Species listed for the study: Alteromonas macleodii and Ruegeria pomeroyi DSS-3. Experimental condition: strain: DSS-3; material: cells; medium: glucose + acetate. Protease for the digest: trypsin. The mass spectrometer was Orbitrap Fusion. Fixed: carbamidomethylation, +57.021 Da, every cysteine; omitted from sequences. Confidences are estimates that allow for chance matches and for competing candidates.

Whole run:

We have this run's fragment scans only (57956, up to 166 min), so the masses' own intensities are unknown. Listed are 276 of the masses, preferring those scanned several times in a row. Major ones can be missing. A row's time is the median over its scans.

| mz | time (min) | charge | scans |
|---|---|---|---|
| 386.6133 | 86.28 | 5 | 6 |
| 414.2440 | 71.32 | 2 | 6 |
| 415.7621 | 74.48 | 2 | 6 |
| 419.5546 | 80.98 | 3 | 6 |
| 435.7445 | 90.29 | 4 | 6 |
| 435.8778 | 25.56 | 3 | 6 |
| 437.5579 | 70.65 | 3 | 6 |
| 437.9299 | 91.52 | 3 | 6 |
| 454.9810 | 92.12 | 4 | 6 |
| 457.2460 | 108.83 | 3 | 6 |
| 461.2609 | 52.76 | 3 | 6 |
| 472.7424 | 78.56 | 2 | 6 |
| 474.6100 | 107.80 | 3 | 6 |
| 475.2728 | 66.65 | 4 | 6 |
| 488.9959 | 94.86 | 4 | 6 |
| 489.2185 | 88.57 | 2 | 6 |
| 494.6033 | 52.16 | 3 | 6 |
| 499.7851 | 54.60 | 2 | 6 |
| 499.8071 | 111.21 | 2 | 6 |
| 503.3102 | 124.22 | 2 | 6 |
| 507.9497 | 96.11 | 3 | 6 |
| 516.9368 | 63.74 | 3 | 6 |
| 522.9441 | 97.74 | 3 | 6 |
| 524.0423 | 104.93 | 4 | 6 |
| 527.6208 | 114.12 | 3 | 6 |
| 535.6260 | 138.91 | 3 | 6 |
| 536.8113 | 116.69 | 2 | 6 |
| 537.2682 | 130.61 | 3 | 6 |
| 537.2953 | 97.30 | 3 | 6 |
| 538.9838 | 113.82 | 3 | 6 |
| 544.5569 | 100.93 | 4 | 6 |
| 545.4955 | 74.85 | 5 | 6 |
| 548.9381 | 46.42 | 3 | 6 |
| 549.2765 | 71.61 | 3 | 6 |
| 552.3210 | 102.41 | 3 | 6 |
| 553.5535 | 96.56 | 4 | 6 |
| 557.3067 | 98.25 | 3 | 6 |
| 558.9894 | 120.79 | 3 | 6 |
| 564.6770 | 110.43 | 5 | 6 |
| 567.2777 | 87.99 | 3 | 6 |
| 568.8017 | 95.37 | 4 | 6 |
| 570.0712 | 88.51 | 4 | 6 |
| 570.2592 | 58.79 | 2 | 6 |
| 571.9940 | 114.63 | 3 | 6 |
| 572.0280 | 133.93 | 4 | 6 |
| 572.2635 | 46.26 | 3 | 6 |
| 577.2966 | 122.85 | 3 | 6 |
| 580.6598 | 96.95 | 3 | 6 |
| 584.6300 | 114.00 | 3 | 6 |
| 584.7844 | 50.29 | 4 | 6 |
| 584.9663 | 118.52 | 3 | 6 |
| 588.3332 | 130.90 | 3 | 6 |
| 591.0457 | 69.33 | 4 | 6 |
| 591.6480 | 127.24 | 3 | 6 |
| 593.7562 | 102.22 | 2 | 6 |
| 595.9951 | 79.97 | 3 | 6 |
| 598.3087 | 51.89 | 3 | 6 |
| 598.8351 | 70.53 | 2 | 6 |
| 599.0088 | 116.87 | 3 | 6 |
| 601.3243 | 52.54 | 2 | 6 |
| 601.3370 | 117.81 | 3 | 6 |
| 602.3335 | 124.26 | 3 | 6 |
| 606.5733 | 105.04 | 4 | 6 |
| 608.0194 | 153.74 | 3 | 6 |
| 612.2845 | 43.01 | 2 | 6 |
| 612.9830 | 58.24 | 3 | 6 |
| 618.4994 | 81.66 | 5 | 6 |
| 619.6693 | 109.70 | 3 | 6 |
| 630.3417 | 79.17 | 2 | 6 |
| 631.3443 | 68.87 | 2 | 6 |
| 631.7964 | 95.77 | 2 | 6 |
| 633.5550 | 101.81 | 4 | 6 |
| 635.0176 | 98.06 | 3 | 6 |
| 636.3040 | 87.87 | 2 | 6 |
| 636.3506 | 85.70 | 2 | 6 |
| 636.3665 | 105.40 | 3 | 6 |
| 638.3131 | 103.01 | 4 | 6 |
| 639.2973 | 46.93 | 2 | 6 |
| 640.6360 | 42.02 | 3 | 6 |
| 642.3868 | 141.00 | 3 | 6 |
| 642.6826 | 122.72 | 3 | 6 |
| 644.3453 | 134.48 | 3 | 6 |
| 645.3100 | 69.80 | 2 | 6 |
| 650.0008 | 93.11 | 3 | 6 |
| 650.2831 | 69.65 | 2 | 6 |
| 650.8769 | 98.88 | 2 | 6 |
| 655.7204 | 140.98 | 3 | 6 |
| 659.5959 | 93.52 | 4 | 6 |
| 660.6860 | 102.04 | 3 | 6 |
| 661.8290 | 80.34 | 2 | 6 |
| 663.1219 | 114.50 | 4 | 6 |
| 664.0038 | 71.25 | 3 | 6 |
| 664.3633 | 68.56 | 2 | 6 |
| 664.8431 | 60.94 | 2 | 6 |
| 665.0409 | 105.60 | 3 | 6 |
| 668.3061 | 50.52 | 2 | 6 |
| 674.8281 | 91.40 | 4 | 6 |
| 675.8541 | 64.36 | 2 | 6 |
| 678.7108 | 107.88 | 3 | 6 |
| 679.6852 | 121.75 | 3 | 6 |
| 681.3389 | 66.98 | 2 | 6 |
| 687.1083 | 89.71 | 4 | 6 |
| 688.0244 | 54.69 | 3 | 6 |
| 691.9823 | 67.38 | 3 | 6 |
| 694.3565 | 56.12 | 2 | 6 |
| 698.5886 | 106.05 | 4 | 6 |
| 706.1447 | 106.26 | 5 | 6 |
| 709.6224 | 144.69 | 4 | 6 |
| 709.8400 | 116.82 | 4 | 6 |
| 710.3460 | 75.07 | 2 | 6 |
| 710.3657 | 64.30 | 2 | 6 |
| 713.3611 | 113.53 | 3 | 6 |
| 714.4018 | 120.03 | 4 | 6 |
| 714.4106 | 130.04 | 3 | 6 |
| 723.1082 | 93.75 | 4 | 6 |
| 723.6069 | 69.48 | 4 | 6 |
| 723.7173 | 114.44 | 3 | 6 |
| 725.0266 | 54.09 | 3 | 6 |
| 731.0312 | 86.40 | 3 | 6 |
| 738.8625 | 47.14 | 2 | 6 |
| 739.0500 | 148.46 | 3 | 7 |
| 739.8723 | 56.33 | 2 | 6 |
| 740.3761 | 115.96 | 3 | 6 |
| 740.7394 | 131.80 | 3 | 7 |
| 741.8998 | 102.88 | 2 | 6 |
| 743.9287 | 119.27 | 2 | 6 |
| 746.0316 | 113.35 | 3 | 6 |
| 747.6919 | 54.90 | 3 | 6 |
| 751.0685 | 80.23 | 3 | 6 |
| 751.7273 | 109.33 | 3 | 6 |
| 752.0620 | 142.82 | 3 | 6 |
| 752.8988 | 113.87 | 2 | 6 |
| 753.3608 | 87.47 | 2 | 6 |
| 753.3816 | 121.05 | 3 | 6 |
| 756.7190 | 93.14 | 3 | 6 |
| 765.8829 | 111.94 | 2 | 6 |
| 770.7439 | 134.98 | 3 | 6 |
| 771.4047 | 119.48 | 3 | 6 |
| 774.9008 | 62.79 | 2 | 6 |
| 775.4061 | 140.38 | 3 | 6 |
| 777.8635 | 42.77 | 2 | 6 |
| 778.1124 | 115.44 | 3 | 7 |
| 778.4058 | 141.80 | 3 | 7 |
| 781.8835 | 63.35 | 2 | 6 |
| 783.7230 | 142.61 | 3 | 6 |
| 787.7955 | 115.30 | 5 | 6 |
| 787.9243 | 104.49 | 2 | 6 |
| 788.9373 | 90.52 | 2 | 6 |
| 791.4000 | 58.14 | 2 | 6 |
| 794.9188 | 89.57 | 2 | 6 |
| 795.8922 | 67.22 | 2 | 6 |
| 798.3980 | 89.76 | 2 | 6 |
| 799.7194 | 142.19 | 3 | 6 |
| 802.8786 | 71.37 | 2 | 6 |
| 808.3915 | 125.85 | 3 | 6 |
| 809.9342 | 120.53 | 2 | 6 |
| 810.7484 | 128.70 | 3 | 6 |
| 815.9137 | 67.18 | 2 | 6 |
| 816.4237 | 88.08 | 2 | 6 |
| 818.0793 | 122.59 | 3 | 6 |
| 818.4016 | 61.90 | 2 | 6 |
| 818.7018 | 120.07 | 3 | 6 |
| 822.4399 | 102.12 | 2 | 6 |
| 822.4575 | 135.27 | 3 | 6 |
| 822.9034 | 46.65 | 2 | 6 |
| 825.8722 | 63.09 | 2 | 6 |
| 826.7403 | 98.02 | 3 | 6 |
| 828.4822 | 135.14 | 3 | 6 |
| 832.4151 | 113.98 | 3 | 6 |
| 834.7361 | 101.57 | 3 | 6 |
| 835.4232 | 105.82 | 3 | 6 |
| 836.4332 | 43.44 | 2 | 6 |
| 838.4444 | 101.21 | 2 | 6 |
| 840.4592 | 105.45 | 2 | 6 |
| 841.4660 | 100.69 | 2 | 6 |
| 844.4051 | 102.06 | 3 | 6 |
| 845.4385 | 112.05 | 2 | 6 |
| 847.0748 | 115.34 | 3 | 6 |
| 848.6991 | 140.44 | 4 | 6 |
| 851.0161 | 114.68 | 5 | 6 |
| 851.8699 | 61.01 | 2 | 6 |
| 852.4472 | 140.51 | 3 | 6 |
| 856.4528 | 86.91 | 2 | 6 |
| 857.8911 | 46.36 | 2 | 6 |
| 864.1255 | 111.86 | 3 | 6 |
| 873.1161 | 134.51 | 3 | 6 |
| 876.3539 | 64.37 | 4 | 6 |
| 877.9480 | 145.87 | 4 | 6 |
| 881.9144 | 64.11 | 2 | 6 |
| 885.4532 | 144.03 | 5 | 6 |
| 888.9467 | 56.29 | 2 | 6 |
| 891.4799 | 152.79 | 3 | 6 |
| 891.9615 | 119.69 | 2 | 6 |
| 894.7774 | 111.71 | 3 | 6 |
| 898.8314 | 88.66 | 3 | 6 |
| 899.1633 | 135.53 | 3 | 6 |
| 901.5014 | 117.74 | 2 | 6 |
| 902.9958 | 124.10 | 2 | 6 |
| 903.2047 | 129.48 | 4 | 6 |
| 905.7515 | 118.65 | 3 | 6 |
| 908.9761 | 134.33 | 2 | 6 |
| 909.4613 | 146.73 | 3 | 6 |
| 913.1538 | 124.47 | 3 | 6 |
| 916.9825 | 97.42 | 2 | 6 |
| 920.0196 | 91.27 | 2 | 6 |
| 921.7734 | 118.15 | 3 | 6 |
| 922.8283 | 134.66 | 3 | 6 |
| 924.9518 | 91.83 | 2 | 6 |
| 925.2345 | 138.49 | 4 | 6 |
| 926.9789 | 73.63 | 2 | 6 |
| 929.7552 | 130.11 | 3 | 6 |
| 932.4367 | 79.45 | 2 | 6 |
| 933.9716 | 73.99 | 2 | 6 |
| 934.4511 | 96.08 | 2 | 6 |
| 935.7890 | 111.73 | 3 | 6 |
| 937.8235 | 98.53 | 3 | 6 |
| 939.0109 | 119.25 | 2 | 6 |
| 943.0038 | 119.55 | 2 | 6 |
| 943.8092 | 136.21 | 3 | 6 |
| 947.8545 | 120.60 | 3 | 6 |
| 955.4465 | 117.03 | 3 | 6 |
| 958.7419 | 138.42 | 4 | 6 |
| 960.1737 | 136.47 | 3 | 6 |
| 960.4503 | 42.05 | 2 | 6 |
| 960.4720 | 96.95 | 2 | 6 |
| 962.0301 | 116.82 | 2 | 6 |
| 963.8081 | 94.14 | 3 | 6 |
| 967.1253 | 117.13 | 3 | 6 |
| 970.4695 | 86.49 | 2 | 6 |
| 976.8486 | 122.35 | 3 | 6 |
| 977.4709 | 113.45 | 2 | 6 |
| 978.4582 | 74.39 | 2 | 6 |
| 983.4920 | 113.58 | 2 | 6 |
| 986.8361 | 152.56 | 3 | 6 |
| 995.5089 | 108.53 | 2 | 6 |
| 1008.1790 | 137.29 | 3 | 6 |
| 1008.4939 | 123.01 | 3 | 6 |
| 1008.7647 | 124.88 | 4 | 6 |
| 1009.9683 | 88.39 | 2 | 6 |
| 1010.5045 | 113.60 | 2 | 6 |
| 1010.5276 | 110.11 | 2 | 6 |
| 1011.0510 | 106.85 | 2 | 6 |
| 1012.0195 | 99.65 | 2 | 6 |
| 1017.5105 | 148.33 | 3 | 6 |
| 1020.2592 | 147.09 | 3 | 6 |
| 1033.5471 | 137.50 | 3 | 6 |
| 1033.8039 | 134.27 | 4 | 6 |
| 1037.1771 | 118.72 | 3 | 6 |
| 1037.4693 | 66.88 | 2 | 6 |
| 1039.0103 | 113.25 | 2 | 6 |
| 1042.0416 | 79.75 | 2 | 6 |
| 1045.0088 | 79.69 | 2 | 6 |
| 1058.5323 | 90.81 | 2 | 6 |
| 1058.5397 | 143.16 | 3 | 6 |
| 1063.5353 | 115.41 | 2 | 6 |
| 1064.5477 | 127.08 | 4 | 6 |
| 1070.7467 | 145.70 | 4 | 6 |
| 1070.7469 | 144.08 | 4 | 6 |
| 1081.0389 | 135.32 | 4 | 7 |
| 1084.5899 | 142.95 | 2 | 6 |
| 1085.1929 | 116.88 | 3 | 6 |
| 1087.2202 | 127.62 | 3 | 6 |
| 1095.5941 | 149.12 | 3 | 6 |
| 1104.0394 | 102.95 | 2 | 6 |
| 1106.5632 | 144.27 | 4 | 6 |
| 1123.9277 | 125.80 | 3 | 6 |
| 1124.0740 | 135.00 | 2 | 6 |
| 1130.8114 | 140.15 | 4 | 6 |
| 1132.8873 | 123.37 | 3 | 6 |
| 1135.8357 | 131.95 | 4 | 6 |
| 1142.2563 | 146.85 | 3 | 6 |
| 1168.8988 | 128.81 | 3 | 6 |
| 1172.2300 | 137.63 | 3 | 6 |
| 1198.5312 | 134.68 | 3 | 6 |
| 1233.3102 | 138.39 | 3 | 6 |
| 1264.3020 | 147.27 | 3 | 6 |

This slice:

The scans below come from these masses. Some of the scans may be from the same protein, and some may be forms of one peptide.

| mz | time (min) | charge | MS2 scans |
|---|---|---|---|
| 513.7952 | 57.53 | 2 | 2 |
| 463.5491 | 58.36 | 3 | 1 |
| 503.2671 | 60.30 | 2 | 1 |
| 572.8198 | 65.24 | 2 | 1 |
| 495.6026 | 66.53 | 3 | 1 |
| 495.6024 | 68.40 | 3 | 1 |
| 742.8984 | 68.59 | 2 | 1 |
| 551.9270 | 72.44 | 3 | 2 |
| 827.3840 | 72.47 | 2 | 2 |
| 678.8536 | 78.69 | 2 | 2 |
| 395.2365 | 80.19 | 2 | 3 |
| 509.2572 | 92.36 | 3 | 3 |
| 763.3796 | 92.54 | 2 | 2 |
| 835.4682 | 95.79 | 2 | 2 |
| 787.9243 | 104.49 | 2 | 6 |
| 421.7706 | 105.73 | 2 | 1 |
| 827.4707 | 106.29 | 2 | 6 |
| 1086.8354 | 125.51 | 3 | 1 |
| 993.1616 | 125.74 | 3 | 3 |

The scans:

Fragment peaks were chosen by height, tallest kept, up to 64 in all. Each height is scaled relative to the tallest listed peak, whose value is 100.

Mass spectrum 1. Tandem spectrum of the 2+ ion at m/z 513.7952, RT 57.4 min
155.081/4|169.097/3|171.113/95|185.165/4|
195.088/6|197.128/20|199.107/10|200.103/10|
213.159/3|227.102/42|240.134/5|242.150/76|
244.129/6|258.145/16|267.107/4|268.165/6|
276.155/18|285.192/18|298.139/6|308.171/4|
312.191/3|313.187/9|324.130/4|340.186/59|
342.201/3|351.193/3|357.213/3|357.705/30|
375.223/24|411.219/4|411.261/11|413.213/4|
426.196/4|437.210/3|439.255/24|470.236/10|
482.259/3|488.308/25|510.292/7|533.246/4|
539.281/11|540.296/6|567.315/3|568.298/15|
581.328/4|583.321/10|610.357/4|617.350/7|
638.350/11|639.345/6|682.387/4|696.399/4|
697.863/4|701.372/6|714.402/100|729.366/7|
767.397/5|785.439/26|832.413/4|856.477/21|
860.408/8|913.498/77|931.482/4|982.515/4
Putative peptide: IGAAPELVEK
Posterior probability: 99%
Protein: Aromatic amino acid aminotransferase (tyrB, Q5LM44)
Ion assignments: y6 714.402, b2 171.113, y9 913.498, b3 242.150, int. PEL 340.186, int. PE 227.102, y6 2+ 357.705, y7 785.439, y4 488.308, y3 375.223, int. PELV 439.255, y8 856.477, y2 276.155, a4 285.192, y2-H2O 258.145, int. PELVE 568.298, b6 539.281, int. PE-CO 199.107, int. GAA 200.103, b4 313.187, y5 617.350, int. APE 298.139, int. AAP 240.134, int. LV-CO 185.165, int. LV 213.159, int. ELV 342.201, y3-H2O 357.213, int. AP 169.097
Further peaks fit a co-eluting peptide: FNDRPVMVIGHEK (3+), giving y3 413.213, y4 470.236, b4 533.246, y5 583.321, y6 682.387, b6 729.366, b7 860.408

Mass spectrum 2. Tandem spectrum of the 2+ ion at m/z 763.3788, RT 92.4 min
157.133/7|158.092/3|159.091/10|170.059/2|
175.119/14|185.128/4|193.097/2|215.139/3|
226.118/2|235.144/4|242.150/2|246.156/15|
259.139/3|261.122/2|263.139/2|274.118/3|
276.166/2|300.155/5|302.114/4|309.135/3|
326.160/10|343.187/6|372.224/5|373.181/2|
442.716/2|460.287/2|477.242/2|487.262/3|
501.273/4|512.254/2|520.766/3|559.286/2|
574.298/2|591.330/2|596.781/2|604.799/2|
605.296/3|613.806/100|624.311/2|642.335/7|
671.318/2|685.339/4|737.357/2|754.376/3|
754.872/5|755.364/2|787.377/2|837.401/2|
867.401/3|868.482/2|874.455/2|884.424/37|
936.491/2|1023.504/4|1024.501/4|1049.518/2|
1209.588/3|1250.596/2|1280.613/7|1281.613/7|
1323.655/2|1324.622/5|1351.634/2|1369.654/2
Putative peptide: ALDWRPYFSNTR
Posterior probability: 99%
Protein: ErfK/YbiS/YcfS/YnhG family protein/Tat domain protein (SPO0075, Q5LWL8)
Ion assignments: y9 2+ 613.806, y7 884.424, y1 175.119, imm W 159.091, b5 642.335, a2 157.133, int. WR 343.187, b3 300.155, precursor-NH3 2+ 754.872, int. DW 302.114, y8-NH3 M+1 1024.501, b2 185.128, y8-NH3 1023.504, int. DW-CO 274.118, y9-NH3 2+ 605.296, y1-NH3 158.092, y2-NH3 259.139, y9-NH3 1209.588, y7-NH3 867.401, precursor-H2O 2+ 754.376, y8 2+ 520.766, b10 1250.596, y6 787.377, y5 624.311, y9-H2O 2+ 604.799, b8 1049.518, y10 2+ 671.318, y7 2+ 442.716, b11 1351.634, y2 276.166, y8-NH3 2+ 512.254, a11 1323.655, y4 477.242, int. PY 261.122, y3-NH3 373.181

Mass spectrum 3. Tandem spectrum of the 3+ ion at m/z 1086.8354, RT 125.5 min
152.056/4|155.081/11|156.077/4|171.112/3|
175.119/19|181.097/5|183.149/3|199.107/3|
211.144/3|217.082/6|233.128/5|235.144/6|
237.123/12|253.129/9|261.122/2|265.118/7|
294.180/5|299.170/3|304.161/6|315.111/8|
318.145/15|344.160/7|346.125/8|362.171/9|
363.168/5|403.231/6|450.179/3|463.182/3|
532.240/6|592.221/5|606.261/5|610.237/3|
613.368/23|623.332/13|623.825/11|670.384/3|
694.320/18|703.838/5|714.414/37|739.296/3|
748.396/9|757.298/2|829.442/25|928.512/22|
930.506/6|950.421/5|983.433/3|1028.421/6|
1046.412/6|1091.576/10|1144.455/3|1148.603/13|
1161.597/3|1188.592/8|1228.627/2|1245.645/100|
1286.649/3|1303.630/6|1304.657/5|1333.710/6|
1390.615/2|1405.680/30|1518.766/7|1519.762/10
Putative peptide: no reliable match
Some peaks fit a peptide that may have been co-isolated: TYSEEFMGTPYTFNALCPGYVDTPIVER (3+), giving y1 175.119, b2 265.118, y2 304.161, y3 403.231, b5 610.237, y5 613.368, y6 714.414, y7 829.442, y8 928.512, b9 1046.412, y9 1091.576, y11 1245.645, y12 1405.680, y13 1518.766

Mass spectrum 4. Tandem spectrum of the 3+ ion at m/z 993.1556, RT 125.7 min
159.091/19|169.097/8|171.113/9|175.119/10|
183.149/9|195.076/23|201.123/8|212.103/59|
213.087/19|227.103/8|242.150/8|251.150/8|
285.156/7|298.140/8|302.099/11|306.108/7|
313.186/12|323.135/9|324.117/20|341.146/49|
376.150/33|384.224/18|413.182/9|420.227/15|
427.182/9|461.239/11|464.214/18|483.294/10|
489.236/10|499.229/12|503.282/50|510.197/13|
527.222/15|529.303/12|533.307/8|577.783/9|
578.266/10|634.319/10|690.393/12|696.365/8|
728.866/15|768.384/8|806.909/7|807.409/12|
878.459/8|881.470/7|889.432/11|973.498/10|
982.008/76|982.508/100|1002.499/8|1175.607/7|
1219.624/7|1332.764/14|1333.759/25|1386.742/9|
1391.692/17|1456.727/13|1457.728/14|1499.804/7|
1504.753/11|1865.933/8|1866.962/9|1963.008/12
Putative peptide: NPEWPDYIPPGPDNPLGTHALYLSWK
Posterior probability: 90%
Protein: ErfK/YbiS/YcfS/YnhG family protein/Tat domain protein (SPO0075, Q5LWL8)
Ion assignments: y18 2+ M+1 982.508, y18 2+ 982.008, b2 212.103, b3 341.146, int. PDY 376.150, b2-NH3 195.076, b3-NH3 324.117, imm W 159.091, int. PPGPD 464.214, b4 527.222, y3 420.227, b4-NH3 510.197, a4 499.229, y18 1963.008, int. PDYI 489.236, y18-NH3 2+ 973.498, b3-H2O 323.135, int. PEW 413.182, y4 533.307, y17 1865.933, y5 696.365, y10 1175.607, y13 1499.804

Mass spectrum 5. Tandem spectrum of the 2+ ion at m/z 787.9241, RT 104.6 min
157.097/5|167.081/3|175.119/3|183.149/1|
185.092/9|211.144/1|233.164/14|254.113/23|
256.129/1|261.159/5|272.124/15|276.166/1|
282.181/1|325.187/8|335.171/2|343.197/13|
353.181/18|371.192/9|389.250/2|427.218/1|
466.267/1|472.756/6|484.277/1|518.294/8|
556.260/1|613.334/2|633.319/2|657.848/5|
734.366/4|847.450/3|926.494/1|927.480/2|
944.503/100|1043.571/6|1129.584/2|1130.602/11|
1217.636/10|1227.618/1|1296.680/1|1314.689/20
Putative peptide: LFPSSVPLTDELTR
Posterior probability: 99%
Protein: ErfK/YbiS/YcfS/YnhG family protein/Tat domain protein (SPO0075, Q5LWL8)
Ion assignments: y8 944.503, int. PSS-H2O 254.113, y12 1314.689, int. PSS 272.124, a2 233.164, y10 1130.602, y11 1217.636, int. PSSV 371.192, int. PS 185.092, y4 518.294, y9 1043.571, y8 2+ 472.756, y12 2+ 657.848, int. PS-CO 157.097, b2 261.159, y6 734.366, y7 847.450, int. PS-H2O 167.081, y1 175.119, y3 389.250, y8-NH3 927.480, y5 633.319, b6-H2O 613.334, y8-H2O 926.494, int. PL-CO 183.149, int. PLTD 427.218, y12-H2O 1296.680, int. PL 211.144, int. PLTDE 556.260, y2 276.166

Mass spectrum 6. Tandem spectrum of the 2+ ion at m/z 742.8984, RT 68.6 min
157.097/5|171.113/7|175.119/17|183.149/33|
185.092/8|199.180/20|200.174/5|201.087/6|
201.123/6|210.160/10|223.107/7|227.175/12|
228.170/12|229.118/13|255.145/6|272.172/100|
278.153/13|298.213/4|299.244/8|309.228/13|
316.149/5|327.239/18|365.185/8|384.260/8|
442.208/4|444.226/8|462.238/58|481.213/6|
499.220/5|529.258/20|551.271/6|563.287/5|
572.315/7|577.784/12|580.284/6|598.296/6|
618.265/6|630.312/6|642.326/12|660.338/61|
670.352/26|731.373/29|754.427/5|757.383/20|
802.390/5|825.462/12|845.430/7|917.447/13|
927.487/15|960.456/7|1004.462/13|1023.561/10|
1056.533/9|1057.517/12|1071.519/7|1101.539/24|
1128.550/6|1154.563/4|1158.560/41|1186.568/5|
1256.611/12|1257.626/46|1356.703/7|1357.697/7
Putative peptide: KVVGPSWAPTPSMK
Posterior probability: 99%
Protein: ErfK/YbiS/YcfS/YnhG family protein/Tat domain protein (SPO0075, Q5LWL8)
Ion assignments: y6 660.338, y4 462.238, y12 1257.626, y11 1158.560, y7 731.373, y10 1101.539, b3 327.239, b3-H2O 309.228, y2 278.153, y8 917.447, y6-H2O 642.326, b8 825.462, b2 228.170, b10 1023.561, b2-H2O 210.160, int. PS 185.092, y3 365.185, a3 299.244, y4-H2O 444.226, b4 384.260, y13 M+1 1357.697, y13 1356.703, y10 2+ 551.271, a2 200.174, int. VG 157.097, y5 563.287, b7 754.427, int. PSWA 442.208
Further peaks fit a co-eluting peptide: IIAEEGLSPPEATR (2+), giving y1 175.119, b2 227.175, b3 298.213, y6 670.352, y7 757.383, y9 927.487, y10 1056.533, y12 1256.611

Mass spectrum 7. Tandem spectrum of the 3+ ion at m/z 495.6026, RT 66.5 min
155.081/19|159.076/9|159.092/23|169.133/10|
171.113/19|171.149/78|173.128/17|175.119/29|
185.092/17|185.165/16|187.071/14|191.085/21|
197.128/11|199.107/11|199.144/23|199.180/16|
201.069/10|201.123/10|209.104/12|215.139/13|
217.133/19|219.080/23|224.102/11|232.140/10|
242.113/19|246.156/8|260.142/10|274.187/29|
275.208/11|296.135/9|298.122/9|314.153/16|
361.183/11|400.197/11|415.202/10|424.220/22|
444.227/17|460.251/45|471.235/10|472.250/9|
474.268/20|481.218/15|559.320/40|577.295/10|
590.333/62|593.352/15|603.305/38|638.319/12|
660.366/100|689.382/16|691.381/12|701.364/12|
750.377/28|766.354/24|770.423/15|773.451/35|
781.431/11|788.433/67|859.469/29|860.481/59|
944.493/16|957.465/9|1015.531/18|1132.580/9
Putative peptide: VVGPSWAPTPSMKK
Posterior probability: 99%
Protein: ErfK/YbiS/YcfS/YnhG family protein/Tat domain protein (SPO0075, Q5LWL8)
Ion assignments: a2 171.149, y7 788.433, y5 590.333, y8 859.469, b2 199.144, imm W 159.092, int. GPS 242.113, int. PSMK 444.227, y7-H2O 770.423, y6 691.381, int. GPS-H2O 224.102, y2 275.208, y10 1132.580
Further peaks fit a co-eluting peptide: AGIEGAGLSAHAYTSPHLAR (4+), giving y1 175.119, y2 246.156, y5 593.352, y7 781.431, y8 944.493, y9 1015.531

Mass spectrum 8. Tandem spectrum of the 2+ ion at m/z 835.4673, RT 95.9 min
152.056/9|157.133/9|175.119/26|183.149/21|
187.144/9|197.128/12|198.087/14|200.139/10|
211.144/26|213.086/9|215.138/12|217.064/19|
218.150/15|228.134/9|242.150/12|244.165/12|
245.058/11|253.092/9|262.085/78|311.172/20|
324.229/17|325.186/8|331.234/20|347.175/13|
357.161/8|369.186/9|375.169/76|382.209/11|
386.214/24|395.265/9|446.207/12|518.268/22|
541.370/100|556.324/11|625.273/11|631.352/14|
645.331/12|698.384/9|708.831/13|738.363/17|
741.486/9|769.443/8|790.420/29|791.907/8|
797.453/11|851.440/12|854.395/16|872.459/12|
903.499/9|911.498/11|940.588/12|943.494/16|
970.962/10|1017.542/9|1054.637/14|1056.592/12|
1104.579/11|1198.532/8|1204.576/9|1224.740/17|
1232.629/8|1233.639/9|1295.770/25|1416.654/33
Putative peptide: M[Oxidation]NIAGLNAQTVPILAK
Posterior probability: 99%
Protein: Aromatic amino acid aminotransferase (tyrB, Q5LM44)
Ion assignments: y5 541.370, b2 262.085, b3 375.169, y13 1295.770, b3-CH4SO 311.172, y3 331.234, y12 1224.740, int. PIL 324.229, y2 218.150, y10 1054.637, b2-CH4SO 198.087, a3 347.175, b4 446.207, int. IAG 242.150, y9 940.588, b2-NH3 245.058, b4-CH4SO 382.209, y2-H2O 200.139, int. PILA 395.265, y7 741.486, b3-H2O 357.161

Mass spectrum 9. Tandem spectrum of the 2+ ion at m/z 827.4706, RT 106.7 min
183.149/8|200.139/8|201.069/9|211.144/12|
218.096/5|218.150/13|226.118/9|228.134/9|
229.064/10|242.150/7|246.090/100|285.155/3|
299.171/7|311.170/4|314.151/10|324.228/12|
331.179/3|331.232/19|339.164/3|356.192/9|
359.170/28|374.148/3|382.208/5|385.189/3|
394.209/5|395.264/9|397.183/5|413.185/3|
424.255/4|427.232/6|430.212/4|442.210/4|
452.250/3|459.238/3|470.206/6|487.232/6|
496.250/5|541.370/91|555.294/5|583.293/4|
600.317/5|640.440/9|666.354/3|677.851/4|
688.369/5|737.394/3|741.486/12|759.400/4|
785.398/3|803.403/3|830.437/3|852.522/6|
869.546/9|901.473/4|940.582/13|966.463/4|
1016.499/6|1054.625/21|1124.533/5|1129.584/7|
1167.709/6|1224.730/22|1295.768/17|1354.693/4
Compared with scan 8, the neutral mass is about 15.99 Da lighter. The peaks in common include scan 8's y2, y3, y5, y7, y9, y10, y12 and y13. Shifted by that mass: scan 8's b2 to 246.090, b4 to 430.212.
Putative peptide: MNIAGLNAQTVPILAK
Posterior probability: 99%
Protein: Aromatic amino acid aminotransferase (tyrB, Q5LM44)
Ion assignments: b2 246.090, y5 541.370, y12 1224.730, y10 1054.625, y3 331.232, y13 1295.768, y9 940.582, y2 218.150, int. PI 211.144, y7 741.486, int. PIL 324.228, b2-NH3 229.064, int. PILA 395.264, int. NIAG 356.192, y8 869.546, int. NI 228.134, y6 640.440, int. PI-CO 183.149, y2-H2O 200.139, int. NIA 299.171, int. IAG 242.150, int. LNAQ 427.232, b5 487.232, y11 1167.709, y8-NH3 852.522, b5-NH3 470.206, a2 218.096, b6 600.317, b4 430.212, b6-NH3 583.293, a3 331.179, a5 459.238, b8 785.398, int. GLN 285.155, b4-NH3 413.185
Further peaks fit a co-eluting peptide: DWPQLDAAALTDPSR (2+), giving y7 759.400, y8 830.437, y9 901.473, y10 1016.499, y11 1129.584, y13 1354.693

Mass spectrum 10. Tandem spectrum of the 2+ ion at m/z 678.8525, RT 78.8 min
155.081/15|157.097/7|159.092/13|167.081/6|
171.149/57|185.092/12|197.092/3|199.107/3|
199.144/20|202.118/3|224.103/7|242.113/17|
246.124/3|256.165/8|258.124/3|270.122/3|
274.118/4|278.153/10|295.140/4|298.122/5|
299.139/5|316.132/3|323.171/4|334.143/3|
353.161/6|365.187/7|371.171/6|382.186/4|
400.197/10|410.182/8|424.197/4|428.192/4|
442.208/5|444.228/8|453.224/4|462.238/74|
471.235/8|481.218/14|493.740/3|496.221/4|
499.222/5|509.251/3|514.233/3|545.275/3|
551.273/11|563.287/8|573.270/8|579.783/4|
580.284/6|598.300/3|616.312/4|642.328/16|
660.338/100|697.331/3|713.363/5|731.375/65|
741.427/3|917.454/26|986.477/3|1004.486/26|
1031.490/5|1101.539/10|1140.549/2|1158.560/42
Relative to scan 6, the neutral mass is about 128.09 Da lighter. The peaks in common include scan 6's y4, y5, y6, y7, y8, y10, y10 2+ and y11. Shifted by that mass: scan 6's b3 to 199.144 (b2 here), b4 to 256.165 (b3 here).
Putative peptide: VVGPSWAPTPSMK
Posterior probability: 99%
Protein: ErfK/YbiS/YcfS/YnhG family protein/Tat domain protein (SPO0075, Q5LWL8)
Ion assignments: y6 660.338, y4 462.238, y7 731.375, a2 171.149, y11 1158.560, y8 917.454, y9 1004.486, b2 199.144, int. GPS 242.113, y6-H2O 642.328, int. GP 155.081, imm W 159.092, int. PS 185.092, y10 2+ 551.273, y10 1101.539, y2 278.153, y4-H2O 444.228, y5 563.287, b3 256.165, int. GPS-H2O 224.103, y3 365.187, int. VG 157.097, int. PSW 371.171, int. PSW-H2O 353.161, int. PS-H2O 167.081, int. PSWA 442.208, int. PSM-H2O 298.122, y7-H2O 713.363, int. SW 274.118, int. GPSW 428.192, y11 2+ 579.783, int. PSM 316.132, int. WA 258.124, int. PTPSM 514.233, int. PT 199.107, int. SW-CO 246.124, y9-H2O 986.477, y9-H2O 2+ 493.740, y5-H2O 545.275, y11-H2O 1140.549

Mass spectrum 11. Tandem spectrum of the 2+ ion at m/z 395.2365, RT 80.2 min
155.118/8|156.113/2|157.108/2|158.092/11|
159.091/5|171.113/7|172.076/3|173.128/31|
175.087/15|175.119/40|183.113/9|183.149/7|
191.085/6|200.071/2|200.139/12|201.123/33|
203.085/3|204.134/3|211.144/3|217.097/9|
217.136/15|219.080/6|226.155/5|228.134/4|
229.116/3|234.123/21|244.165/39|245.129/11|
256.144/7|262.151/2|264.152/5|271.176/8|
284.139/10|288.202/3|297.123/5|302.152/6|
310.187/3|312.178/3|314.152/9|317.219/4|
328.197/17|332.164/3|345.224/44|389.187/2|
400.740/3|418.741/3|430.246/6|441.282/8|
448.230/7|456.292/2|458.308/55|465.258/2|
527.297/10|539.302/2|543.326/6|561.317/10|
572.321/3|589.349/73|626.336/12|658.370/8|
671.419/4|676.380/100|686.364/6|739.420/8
Putative peptide: LSMLGLR
Posterior probability: 99%
Protein: Aromatic amino acid aminotransferase (tyrB, Q5LM44)
Ion assignments: y6 676.380, y5 589.349, y4 458.308, y3 345.224, y1 175.119, b2 201.123, a2 173.128, y3-NH3 328.197, int. ML-CO 217.136, int. ML 245.129, y1-NH3 158.092, b3-H2O 314.152, b2-H2O 183.113, y6-H2O 658.370, y4-NH3 441.282, y2-NH3 271.176, int. LG 171.113, int. SM 219.080, int. SM-CO 191.085, int. MLG 302.152, y5-NH3 572.321, y2 288.202, b3 332.164, int. SMLG 389.187, y1-H2O 157.108

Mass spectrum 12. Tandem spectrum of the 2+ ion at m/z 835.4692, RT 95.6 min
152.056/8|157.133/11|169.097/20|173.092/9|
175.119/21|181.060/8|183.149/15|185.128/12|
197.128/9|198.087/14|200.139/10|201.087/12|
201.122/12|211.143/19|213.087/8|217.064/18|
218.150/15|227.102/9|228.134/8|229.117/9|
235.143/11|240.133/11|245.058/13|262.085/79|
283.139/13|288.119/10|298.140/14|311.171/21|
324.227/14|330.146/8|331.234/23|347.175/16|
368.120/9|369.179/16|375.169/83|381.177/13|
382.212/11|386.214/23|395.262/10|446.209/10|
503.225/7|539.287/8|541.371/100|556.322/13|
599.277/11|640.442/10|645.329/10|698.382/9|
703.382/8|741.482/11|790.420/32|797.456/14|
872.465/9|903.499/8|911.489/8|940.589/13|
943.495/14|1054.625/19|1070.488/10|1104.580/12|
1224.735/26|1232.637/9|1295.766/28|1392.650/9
The same precursor as scan 8 and at about the same time. The peaks in common include that scan's y2, y3, y5, y7, y9, y10, y12 and y13.
Putative peptide: M[Oxidation]NIAGLNAQTVPILAK
Posterior probability: 99%
Protein: Aromatic amino acid aminotransferase (tyrB, Q5LM44)
Ion assignments: y5 541.371, b3 375.169, b2 262.085, y13 1295.766, y12 1224.735, y3 331.234, b3-CH4SO 311.171, int. PI 211.143, y10 1054.625, a3 347.175, y2 218.150, int. PI-CO 183.149, b2-CH4SO 198.087, int. PIL 324.227, b2-NH3 245.058, y9 940.589, int. IA 185.128, y2-NH3 201.122, int. IA-CO 157.133, y7 741.482, y6 640.442, int. PILA 395.262, b4 446.209, y2-H2O 200.139, int. VP 197.128, int. NI 228.134, b5 503.225

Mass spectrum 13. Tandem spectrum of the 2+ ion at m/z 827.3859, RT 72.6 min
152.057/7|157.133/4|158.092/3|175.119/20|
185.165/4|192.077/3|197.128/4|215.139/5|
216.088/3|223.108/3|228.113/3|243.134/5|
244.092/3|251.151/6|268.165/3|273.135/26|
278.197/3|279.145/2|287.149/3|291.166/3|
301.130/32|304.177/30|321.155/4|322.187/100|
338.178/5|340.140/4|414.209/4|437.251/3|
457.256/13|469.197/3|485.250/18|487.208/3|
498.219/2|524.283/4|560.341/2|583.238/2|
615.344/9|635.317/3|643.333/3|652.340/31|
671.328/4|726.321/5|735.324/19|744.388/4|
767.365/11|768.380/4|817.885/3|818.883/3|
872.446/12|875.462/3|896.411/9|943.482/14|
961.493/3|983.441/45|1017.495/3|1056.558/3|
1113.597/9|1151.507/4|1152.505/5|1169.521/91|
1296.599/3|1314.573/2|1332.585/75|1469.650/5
Putative peptide: ALHYWSEDQSVYR
Posterior probability: 99%
Protein: ErfK/YbiS/YcfS/YnhG family protein/Tat domain protein (SPO0075, Q5LWL8)
Ion assignments: b3 322.187, y9 1169.521, y10 1332.585, y8 983.441, int. HY 301.130, y5 652.340, b3-H2O 304.177, int. HY-CO 273.135, y1 175.119, y11 2+ 735.324, b4 485.250, a4 457.256, y6 767.365, y7 896.411, int. LH 251.151, y9-H2O M+1 1152.505, y2 338.178, y11 1469.650, y11-H2O 2+ 726.321, b5 671.328, a2 157.133, y9-H2O 1151.507, y4 524.283, y2-NH3 321.155, a5 643.333, int. DQ 244.092, y3 437.251, y1-NH3 158.092, int. HYW 487.208, y5-NH3 635.317, y10-H2O 1314.573

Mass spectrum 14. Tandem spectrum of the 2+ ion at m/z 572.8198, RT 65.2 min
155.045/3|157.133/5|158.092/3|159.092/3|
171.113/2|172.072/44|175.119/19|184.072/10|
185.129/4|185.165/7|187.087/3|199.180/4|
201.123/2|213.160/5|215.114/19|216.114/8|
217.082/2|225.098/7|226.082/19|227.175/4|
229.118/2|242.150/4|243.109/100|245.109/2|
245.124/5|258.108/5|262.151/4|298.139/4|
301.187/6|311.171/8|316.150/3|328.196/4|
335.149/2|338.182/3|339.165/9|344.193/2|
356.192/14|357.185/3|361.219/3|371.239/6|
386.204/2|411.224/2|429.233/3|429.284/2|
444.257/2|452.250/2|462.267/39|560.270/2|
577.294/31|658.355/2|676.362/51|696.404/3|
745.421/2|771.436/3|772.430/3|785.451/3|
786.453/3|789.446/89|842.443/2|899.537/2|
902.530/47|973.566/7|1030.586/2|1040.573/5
Putative peptide: NGAILVDTVSR
Posterior probability: 99%
Protein: ErfK/YbiS/YcfS/YnhG family protein/Tat domain protein (SPO0075, Q5LWL8)
Ion assignments: b3 243.109, y7 789.446, y6 676.362, y8 902.530, b2 172.072, y4 462.267, y5 577.294, b3-NH3 226.082, a3 215.114, y1 175.119, b4 356.192, b4-NH3 339.165, b3-H2O 225.098, int. LV-CO 185.165, y9 973.566, int. LV 213.160, int. AI-CO 157.133, y2-NH3 245.124, y2 262.151, int. IL-CO 199.180, int. GAI 242.150, int. AI 185.129, int. IL 227.175, int. VDT-H2O 298.139, a4 328.196, int. VDT 316.150, y1-NH3 158.092, b2-NH3 155.045, y3 361.219, y7-H2O 771.436, int. LVDT 429.233, b4-H2O 338.182, int. TV 201.123, y6-H2O 658.355, y5-NH3 560.270, y10 1030.586, int. DT 217.082, y3-NH3 344.193, y4-H2O 444.257, b5-NH3 452.250

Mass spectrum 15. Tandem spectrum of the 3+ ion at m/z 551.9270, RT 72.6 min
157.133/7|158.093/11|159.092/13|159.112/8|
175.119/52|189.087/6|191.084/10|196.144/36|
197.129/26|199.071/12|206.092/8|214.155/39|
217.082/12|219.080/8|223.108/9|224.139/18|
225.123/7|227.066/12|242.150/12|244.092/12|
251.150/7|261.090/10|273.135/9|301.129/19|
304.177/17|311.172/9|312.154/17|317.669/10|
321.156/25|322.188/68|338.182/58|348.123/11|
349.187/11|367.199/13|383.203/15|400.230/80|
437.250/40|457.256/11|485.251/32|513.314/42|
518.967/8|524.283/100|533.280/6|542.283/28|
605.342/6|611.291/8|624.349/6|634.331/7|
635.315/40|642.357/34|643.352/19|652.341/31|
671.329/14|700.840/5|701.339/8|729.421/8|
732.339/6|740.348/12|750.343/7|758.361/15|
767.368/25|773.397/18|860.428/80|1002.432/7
The same neutral mass as scan 13, at another charge and at about the same time. The peaks in common include that scan's b4, b5, y1, y2, y3, y4, y5 and y6.
Putative peptide: ALHYWSEDQSVYR
Posterior probability: 99%
Protein: ErfK/YbiS/YcfS/YnhG family protein/Tat domain protein (SPO0075, Q5LWL8)
Ion assignments: y4 524.283, b3 322.188, y2 338.182, y1 175.119, y5-NH3 635.315, y3 437.250, b4 485.251, y5 652.341, y2-NH3 321.156, y6 767.368, int. HY 301.129, b3-H2O 304.177, b6 758.361, b5 671.329, imm W 159.092, b6-H2O 740.348, int. SE-H2O 199.071, int. SE 217.082, int. DQ 244.092, y1-NH3 158.093, a4 457.256, y5-H2O 2+ 317.669, int. HY-CO 273.135, y6-NH3 750.343, a2 157.133, y5-H2O 634.331, int. LH 251.150, b8 1002.432, int. SE-CO 189.087

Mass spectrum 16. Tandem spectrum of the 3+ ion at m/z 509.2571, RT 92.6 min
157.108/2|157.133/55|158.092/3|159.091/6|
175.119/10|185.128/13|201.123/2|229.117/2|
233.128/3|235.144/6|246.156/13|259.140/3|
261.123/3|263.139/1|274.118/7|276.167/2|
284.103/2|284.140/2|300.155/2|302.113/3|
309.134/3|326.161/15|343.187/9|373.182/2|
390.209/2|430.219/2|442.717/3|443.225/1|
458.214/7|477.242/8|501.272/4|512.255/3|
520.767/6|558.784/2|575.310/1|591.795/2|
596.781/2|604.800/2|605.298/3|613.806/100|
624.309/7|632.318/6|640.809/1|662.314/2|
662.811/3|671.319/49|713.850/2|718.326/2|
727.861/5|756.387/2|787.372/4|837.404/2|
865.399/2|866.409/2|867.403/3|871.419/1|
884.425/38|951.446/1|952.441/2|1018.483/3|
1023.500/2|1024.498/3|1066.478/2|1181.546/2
The same neutral mass as scan 2, in a different charge state and at about the same time. The peaks in common include that scan's y4, y5, y6, y7, y7 2+, y8 2+, y9 2+ and y10 2+.
Putative peptide: ALDWRPYFSNTR
Posterior probability: 99%
Protein: ErfK/YbiS/YcfS/YnhG family protein/Tat domain protein (SPO0075, Q5LWL8)
Ion assignments: y9 2+ 613.806, a2 157.133, y10 2+ 671.319, y7 884.425, b2 185.128, y1 175.119, int. WR 343.187, y4 477.242, int. DW-CO 274.118, int. DWR 458.214, y5 624.309, y8 2+ 520.767, imm W 159.091, y11 2+ 727.861, y6 787.372, int. DW 302.113, y10-NH3 2+ 662.811, int. PY-CO 233.128, y8-NH3 2+ 512.255, y9-NH3 2+ 605.298, y2-NH3 259.140, y7-NH3 867.403, y1-NH3 158.092, int. PY 261.123, y8-NH3 M+1 1024.498, y7 2+ 442.717, int. LD 229.117, y10-H2O 2+ 662.314, y8-NH3 1023.500, y9-H2O 2+ 604.800, y7-H2O 866.409, y3 390.209, int. LD-CO 201.123, y2 276.167, b3 300.155, y3-NH3 373.182, y1-H2O 157.108

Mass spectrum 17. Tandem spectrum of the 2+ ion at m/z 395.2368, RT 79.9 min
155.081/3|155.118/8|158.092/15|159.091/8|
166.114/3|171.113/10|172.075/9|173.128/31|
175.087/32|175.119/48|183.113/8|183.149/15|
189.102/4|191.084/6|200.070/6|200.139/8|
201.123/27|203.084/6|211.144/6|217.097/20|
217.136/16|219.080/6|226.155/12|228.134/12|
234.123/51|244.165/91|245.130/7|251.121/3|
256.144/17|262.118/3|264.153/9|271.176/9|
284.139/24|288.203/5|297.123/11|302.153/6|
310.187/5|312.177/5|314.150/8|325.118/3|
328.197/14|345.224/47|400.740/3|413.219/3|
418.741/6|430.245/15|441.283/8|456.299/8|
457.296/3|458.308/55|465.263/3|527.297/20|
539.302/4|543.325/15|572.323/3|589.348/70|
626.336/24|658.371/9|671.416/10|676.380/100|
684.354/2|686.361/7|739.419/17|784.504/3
The same precursor as scan 11 and at about the same time. Shared peaks include scan 11's b2, y1, y2, y3, y4, y5 and y6.
Putative peptide: LSMLGLR
Posterior probability: 99%
Protein: Aromatic amino acid aminotransferase (tyrB, Q5LM44)
Ion assignments: y6 676.380, y5 589.348, y4 458.308, y1 175.119, y3 345.224, a2 173.128, b2 201.123, int. ML-CO 217.136, y1-NH3 158.092, y3-NH3 328.197, int. LG 171.113, y6-H2O 658.371, y2-NH3 271.176, b3-H2O 314.150, b2-H2O 183.113, y4-NH3 441.283, int. ML 245.130, int. SM 219.080, int. MLG 302.153, int. SM-CO 191.084, y2 288.203, y5-NH3 572.323

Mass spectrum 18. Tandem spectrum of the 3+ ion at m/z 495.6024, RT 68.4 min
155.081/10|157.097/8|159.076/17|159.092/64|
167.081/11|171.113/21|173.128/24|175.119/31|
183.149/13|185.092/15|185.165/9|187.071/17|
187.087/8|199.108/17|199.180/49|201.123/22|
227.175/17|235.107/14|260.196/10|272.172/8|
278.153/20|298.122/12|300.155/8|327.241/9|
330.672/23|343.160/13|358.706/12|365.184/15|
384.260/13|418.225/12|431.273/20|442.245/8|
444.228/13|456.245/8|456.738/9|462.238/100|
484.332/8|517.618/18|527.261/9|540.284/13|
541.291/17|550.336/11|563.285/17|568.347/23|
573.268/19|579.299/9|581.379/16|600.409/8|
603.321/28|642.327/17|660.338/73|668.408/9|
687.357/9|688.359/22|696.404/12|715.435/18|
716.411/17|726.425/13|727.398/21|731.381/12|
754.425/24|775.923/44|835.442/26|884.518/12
Same neutral mass as scan 6, in a different charge state and at about the same time. The peaks in common include that scan's b4, b7, y2, y3, y4, y5, y6 and y7.
Putative peptide: KVVGPSWAPTPSMK
Posterior probability: 99%
Protein: ErfK/YbiS/YcfS/YnhG family protein/Tat domain protein (SPO0075, Q5LWL8)
Ion assignments: y4 462.238, y6 660.338, imm W 159.092, b7 754.425, y6 2+ 330.672, b6 568.347, y2 278.153, y6-H2O 642.327, y5 563.285, y3 365.184, b4 384.260, a7 726.425, y4-H2O 444.228, y7 731.381, b6-H2O 550.336, b3 327.241

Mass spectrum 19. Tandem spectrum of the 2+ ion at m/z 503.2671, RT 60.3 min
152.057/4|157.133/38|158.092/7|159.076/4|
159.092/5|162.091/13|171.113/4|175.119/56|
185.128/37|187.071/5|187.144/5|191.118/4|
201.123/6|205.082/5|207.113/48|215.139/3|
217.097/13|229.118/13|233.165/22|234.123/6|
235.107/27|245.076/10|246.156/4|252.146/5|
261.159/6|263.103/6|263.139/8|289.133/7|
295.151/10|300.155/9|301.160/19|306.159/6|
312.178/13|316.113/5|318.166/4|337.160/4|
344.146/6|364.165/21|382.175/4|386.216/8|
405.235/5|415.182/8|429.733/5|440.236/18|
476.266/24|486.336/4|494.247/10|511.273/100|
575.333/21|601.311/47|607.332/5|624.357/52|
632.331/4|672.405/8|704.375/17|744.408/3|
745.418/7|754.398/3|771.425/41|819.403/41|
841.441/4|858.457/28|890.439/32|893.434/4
Putative peptide: FSFIAQHR
Posterior probability: 99%
Protein: Aromatic amino acid aminotransferase (tyrB, Q5LM44)
Ion assignments: y4 511.273, y1 175.119, y5 624.357, a2 207.113, y6 771.425, int. IA-CO 157.133, int. IA 185.128, y7 858.457, b2 235.107, int. FI-CO 233.165, b3-H2O 364.165, y3 440.236, y2 312.178, b2-H2O 217.097, y2-NH3 295.151, y4-NH3 494.247, y6 2+ 386.216, y1-NH3 158.092, int. FI 261.159, y7 2+ 429.733, y5-NH3 607.332, b3 382.175, int. AQH 337.160, y6-NH3 754.398

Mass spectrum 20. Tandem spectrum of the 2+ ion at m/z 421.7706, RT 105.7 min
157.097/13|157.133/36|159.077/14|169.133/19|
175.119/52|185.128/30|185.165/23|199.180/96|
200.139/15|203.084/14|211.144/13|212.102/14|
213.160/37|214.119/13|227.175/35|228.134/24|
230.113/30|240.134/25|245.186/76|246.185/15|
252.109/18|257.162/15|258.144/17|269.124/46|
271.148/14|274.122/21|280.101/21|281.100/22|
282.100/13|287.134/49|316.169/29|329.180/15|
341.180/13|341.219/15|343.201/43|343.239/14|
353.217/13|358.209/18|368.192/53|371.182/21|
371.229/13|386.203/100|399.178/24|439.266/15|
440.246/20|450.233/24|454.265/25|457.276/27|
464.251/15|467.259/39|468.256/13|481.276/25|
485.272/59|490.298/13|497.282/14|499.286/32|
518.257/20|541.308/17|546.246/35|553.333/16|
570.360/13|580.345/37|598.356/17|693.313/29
Putative peptide: VGTQVLLI
Posterior probability: 99%
Protein: ErfK/YbiS/YcfS/YnhG family protein/Tat domain protein (SPO0075, Q5LWL8)
Ion assignments: b4 386.203, y2 245.186, b5 485.272, b4-H2O 368.192, int. GTQ 287.134, int. GTQ-H2O 269.124, b5-H2O 467.259, b6-H2O 580.345, y2-H2O 227.175, a5 457.276, b3-H2O 240.134, a4 358.209, b6 598.356, b3 258.144, int. QVL 341.219, int. TQV 329.180, b2 157.097, a6 570.360

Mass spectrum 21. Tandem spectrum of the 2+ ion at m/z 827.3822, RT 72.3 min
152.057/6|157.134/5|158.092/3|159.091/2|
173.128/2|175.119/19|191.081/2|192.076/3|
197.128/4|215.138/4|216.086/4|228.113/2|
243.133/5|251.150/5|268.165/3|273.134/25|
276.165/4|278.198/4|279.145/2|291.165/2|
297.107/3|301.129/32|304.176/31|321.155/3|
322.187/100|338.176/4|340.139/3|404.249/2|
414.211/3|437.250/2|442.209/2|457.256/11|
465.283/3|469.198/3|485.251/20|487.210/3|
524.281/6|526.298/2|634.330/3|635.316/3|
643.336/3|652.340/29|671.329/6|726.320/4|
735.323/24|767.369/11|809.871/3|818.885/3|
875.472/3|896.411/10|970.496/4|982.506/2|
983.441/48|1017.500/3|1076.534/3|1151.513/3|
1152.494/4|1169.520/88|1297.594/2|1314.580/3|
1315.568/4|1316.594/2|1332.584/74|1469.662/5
Same precursor as scan 13 and at about the same time. Shared peaks include scan 13's y4, y5, y6, y7, y8, y9, y10 and y11 2+.
Putative peptide: ALHYWSEDQSVYR
Posterior probability: 99%
Protein: ErfK/YbiS/YcfS/YnhG family protein/Tat domain protein (SPO0075, Q5LWL8)
Ion assignments: b3 322.187, y9 1169.520, y10 1332.584, y8 983.441, int. HY 301.129, b3-H2O 304.176, y5 652.340, int. HY-CO 273.134, y11 2+ 735.323, b4 485.251, y1 175.119, a4 457.256, y6 767.369, y7 896.411, y4 524.281, b5 671.329, int. LH 251.150, a2 157.134, y9-NH3 1152.494, y10-NH3 1315.568, y11-H2O 2+ 726.320, y5-NH3 635.316, int. LHY 414.211, a5 643.336, y2-NH3 321.155, y9-H2O 1151.513, y1-NH3 158.092, int. HYW 487.210, y10-H2O 1314.580, y5-H2O 634.330, y3 437.250, imm W 159.091, b11 1316.594

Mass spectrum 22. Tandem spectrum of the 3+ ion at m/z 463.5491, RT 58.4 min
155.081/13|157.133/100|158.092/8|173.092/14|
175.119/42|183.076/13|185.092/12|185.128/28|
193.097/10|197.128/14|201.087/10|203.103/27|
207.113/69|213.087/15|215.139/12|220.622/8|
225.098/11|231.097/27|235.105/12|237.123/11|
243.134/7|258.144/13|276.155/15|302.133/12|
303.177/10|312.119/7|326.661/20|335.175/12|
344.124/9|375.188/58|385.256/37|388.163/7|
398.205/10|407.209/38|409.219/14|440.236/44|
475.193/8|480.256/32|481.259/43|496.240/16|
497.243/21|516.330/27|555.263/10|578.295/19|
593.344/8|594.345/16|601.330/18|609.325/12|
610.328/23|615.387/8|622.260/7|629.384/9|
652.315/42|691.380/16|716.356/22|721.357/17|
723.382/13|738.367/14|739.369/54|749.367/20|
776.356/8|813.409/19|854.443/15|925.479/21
Putative peptide: QNYSFPPDHGAR
Posterior probability: 99%
Protein: Aromatic amino acid aminotransferase (tyrB, Q5LM44)
Ion assignments: y7 2+ 375.188, y4 440.236, y6 652.315, y1 175.119, y7 749.367, y6 2+ 326.661, b2-H2O 225.098, y5 555.263, y3 303.177, y1-NH3 158.092, y4 2+ 220.622, b4-H2O 475.193, b5-H2O 622.260, b3-H2O 388.163
Further peaks fit a co-eluting peptide: AYTEAYLDKGMK (3+), giving y3 335.175, y5 578.295, y6 691.380, y7 854.443, y8 925.479

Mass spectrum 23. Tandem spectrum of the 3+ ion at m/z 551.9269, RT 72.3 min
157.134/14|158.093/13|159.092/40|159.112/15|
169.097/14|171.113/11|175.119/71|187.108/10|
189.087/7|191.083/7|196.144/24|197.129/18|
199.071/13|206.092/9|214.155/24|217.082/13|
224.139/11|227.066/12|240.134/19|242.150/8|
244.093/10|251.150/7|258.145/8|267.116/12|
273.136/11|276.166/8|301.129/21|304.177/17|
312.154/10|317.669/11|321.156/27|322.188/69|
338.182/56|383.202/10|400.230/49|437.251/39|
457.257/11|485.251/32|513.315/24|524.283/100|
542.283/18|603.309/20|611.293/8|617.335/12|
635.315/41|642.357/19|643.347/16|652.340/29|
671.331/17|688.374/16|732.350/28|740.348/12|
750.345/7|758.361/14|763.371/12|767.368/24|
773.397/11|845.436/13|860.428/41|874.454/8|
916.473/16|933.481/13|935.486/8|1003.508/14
Same precursor as scan 15 and at about the same time. The peaks in common include scan 15's b5, b6, y1, y2, y3, y4, y5 and y6.
Putative peptide: ALHYWSEDQSVYR
Posterior probability: 99%
Protein: ErfK/YbiS/YcfS/YnhG family protein/Tat domain protein (SPO0075, Q5LWL8)
Ion assignments: y4 524.283, y1 175.119, b3 322.188, y2 338.182, y5-NH3 635.315, imm W 159.092, y3 437.251, b4 485.251, y5 652.340, y2-NH3 321.156, y6 767.368, int. HY 301.129, b3-H2O 304.177, b5 671.331, int. SV-CO 159.112, a2 157.134, b6 758.361, int. SV-H2O 169.097, int. SE-H2O 199.071, int. SE 217.082, y1-NH3 158.093, b6-H2O 740.348, a4 457.257, int. HY-CO 273.136, y5-H2O 2+ 317.669, int. SV 187.108, int. DQ 244.093, int. SE-CO 189.087, int. LH 251.150, y6-NH3 750.345

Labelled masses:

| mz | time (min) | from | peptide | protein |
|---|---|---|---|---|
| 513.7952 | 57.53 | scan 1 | IGAAPELVEK | tyrB |
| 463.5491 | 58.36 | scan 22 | QNYSFPPDHGAR | tyrB |
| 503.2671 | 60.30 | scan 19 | FSFIAQHR | tyrB |
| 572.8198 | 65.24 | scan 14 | NGAILVDTVSR | ErfK/YbiS/YcfS/YnhG family protein/Tat domain protein (Q5LWL8) |
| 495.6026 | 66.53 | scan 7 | VVGPSWAPTPSMKK | ErfK/YbiS/YcfS/YnhG family protein/Tat domain protein (Q5LWL8) |
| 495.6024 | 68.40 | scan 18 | KVVGPSWAPTPSMK | ErfK/YbiS/YcfS/YnhG family protein/Tat domain protein (Q5LWL8) |
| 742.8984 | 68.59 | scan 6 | KVVGPSWAPTPSMK | ErfK/YbiS/YcfS/YnhG family protein/Tat domain protein (Q5LWL8) |
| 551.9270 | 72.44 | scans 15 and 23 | ALHYWSEDQSVYR | ErfK/YbiS/YcfS/YnhG family protein/Tat domain protein (Q5LWL8) |
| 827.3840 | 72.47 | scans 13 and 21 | ALHYWSEDQSVYR | ErfK/YbiS/YcfS/YnhG family protein/Tat domain protein (Q5LWL8) |
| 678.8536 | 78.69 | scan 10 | VVGPSWAPTPSMK | ErfK/YbiS/YcfS/YnhG family protein/Tat domain protein (Q5LWL8) |
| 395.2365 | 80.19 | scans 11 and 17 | LSMLGLR | tyrB |
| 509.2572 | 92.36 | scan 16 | ALDWRPYFSNTR | ErfK/YbiS/YcfS/YnhG family protein/Tat domain protein (Q5LWL8) |
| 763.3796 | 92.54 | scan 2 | ALDWRPYFSNTR | ErfK/YbiS/YcfS/YnhG family protein/Tat domain protein (Q5LWL8) |
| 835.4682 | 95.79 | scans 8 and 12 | M[Oxidation]NIAGLNAQTVPILAK | tyrB |
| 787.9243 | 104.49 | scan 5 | LFPSSVPLTDELTR | ErfK/YbiS/YcfS/YnhG family protein/Tat domain protein (Q5LWL8) |
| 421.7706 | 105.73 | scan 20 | VGTQVLLI | ErfK/YbiS/YcfS/YnhG family protein/Tat domain protein (Q5LWL8) |
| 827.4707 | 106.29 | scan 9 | MNIAGLNAQTVPILAK | tyrB |
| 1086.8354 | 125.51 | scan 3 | unassigned | - |
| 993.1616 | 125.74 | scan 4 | NPEWPDYIPPGPDNPLGTHALYLSWK | ErfK/YbiS/YcfS/YnhG family protein/Tat domain protein (Q5LWL8) |

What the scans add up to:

- Scans 1, 8, 9, 11, 12, 17, 19 and 22: 5 peptides of Aromatic amino acid aminotransferase (tyrB, Q5LM44). These scans cover residues 278-289, 313-319, 335-342, 348-357 and 372-387 of its 394 residues.
- Scans 2, 4, 5, 6, 7, 10, 13, 14, 15, 16, 18, 20, 21 and 23: 9 peptides of ErfK/YbiS/YcfS/YnhG family protein/Tat domain protein (SPO0075, Q5LWL8). These scans cover residues 64-113, 122-136, 138-163 and 201-208 of its 208 residues.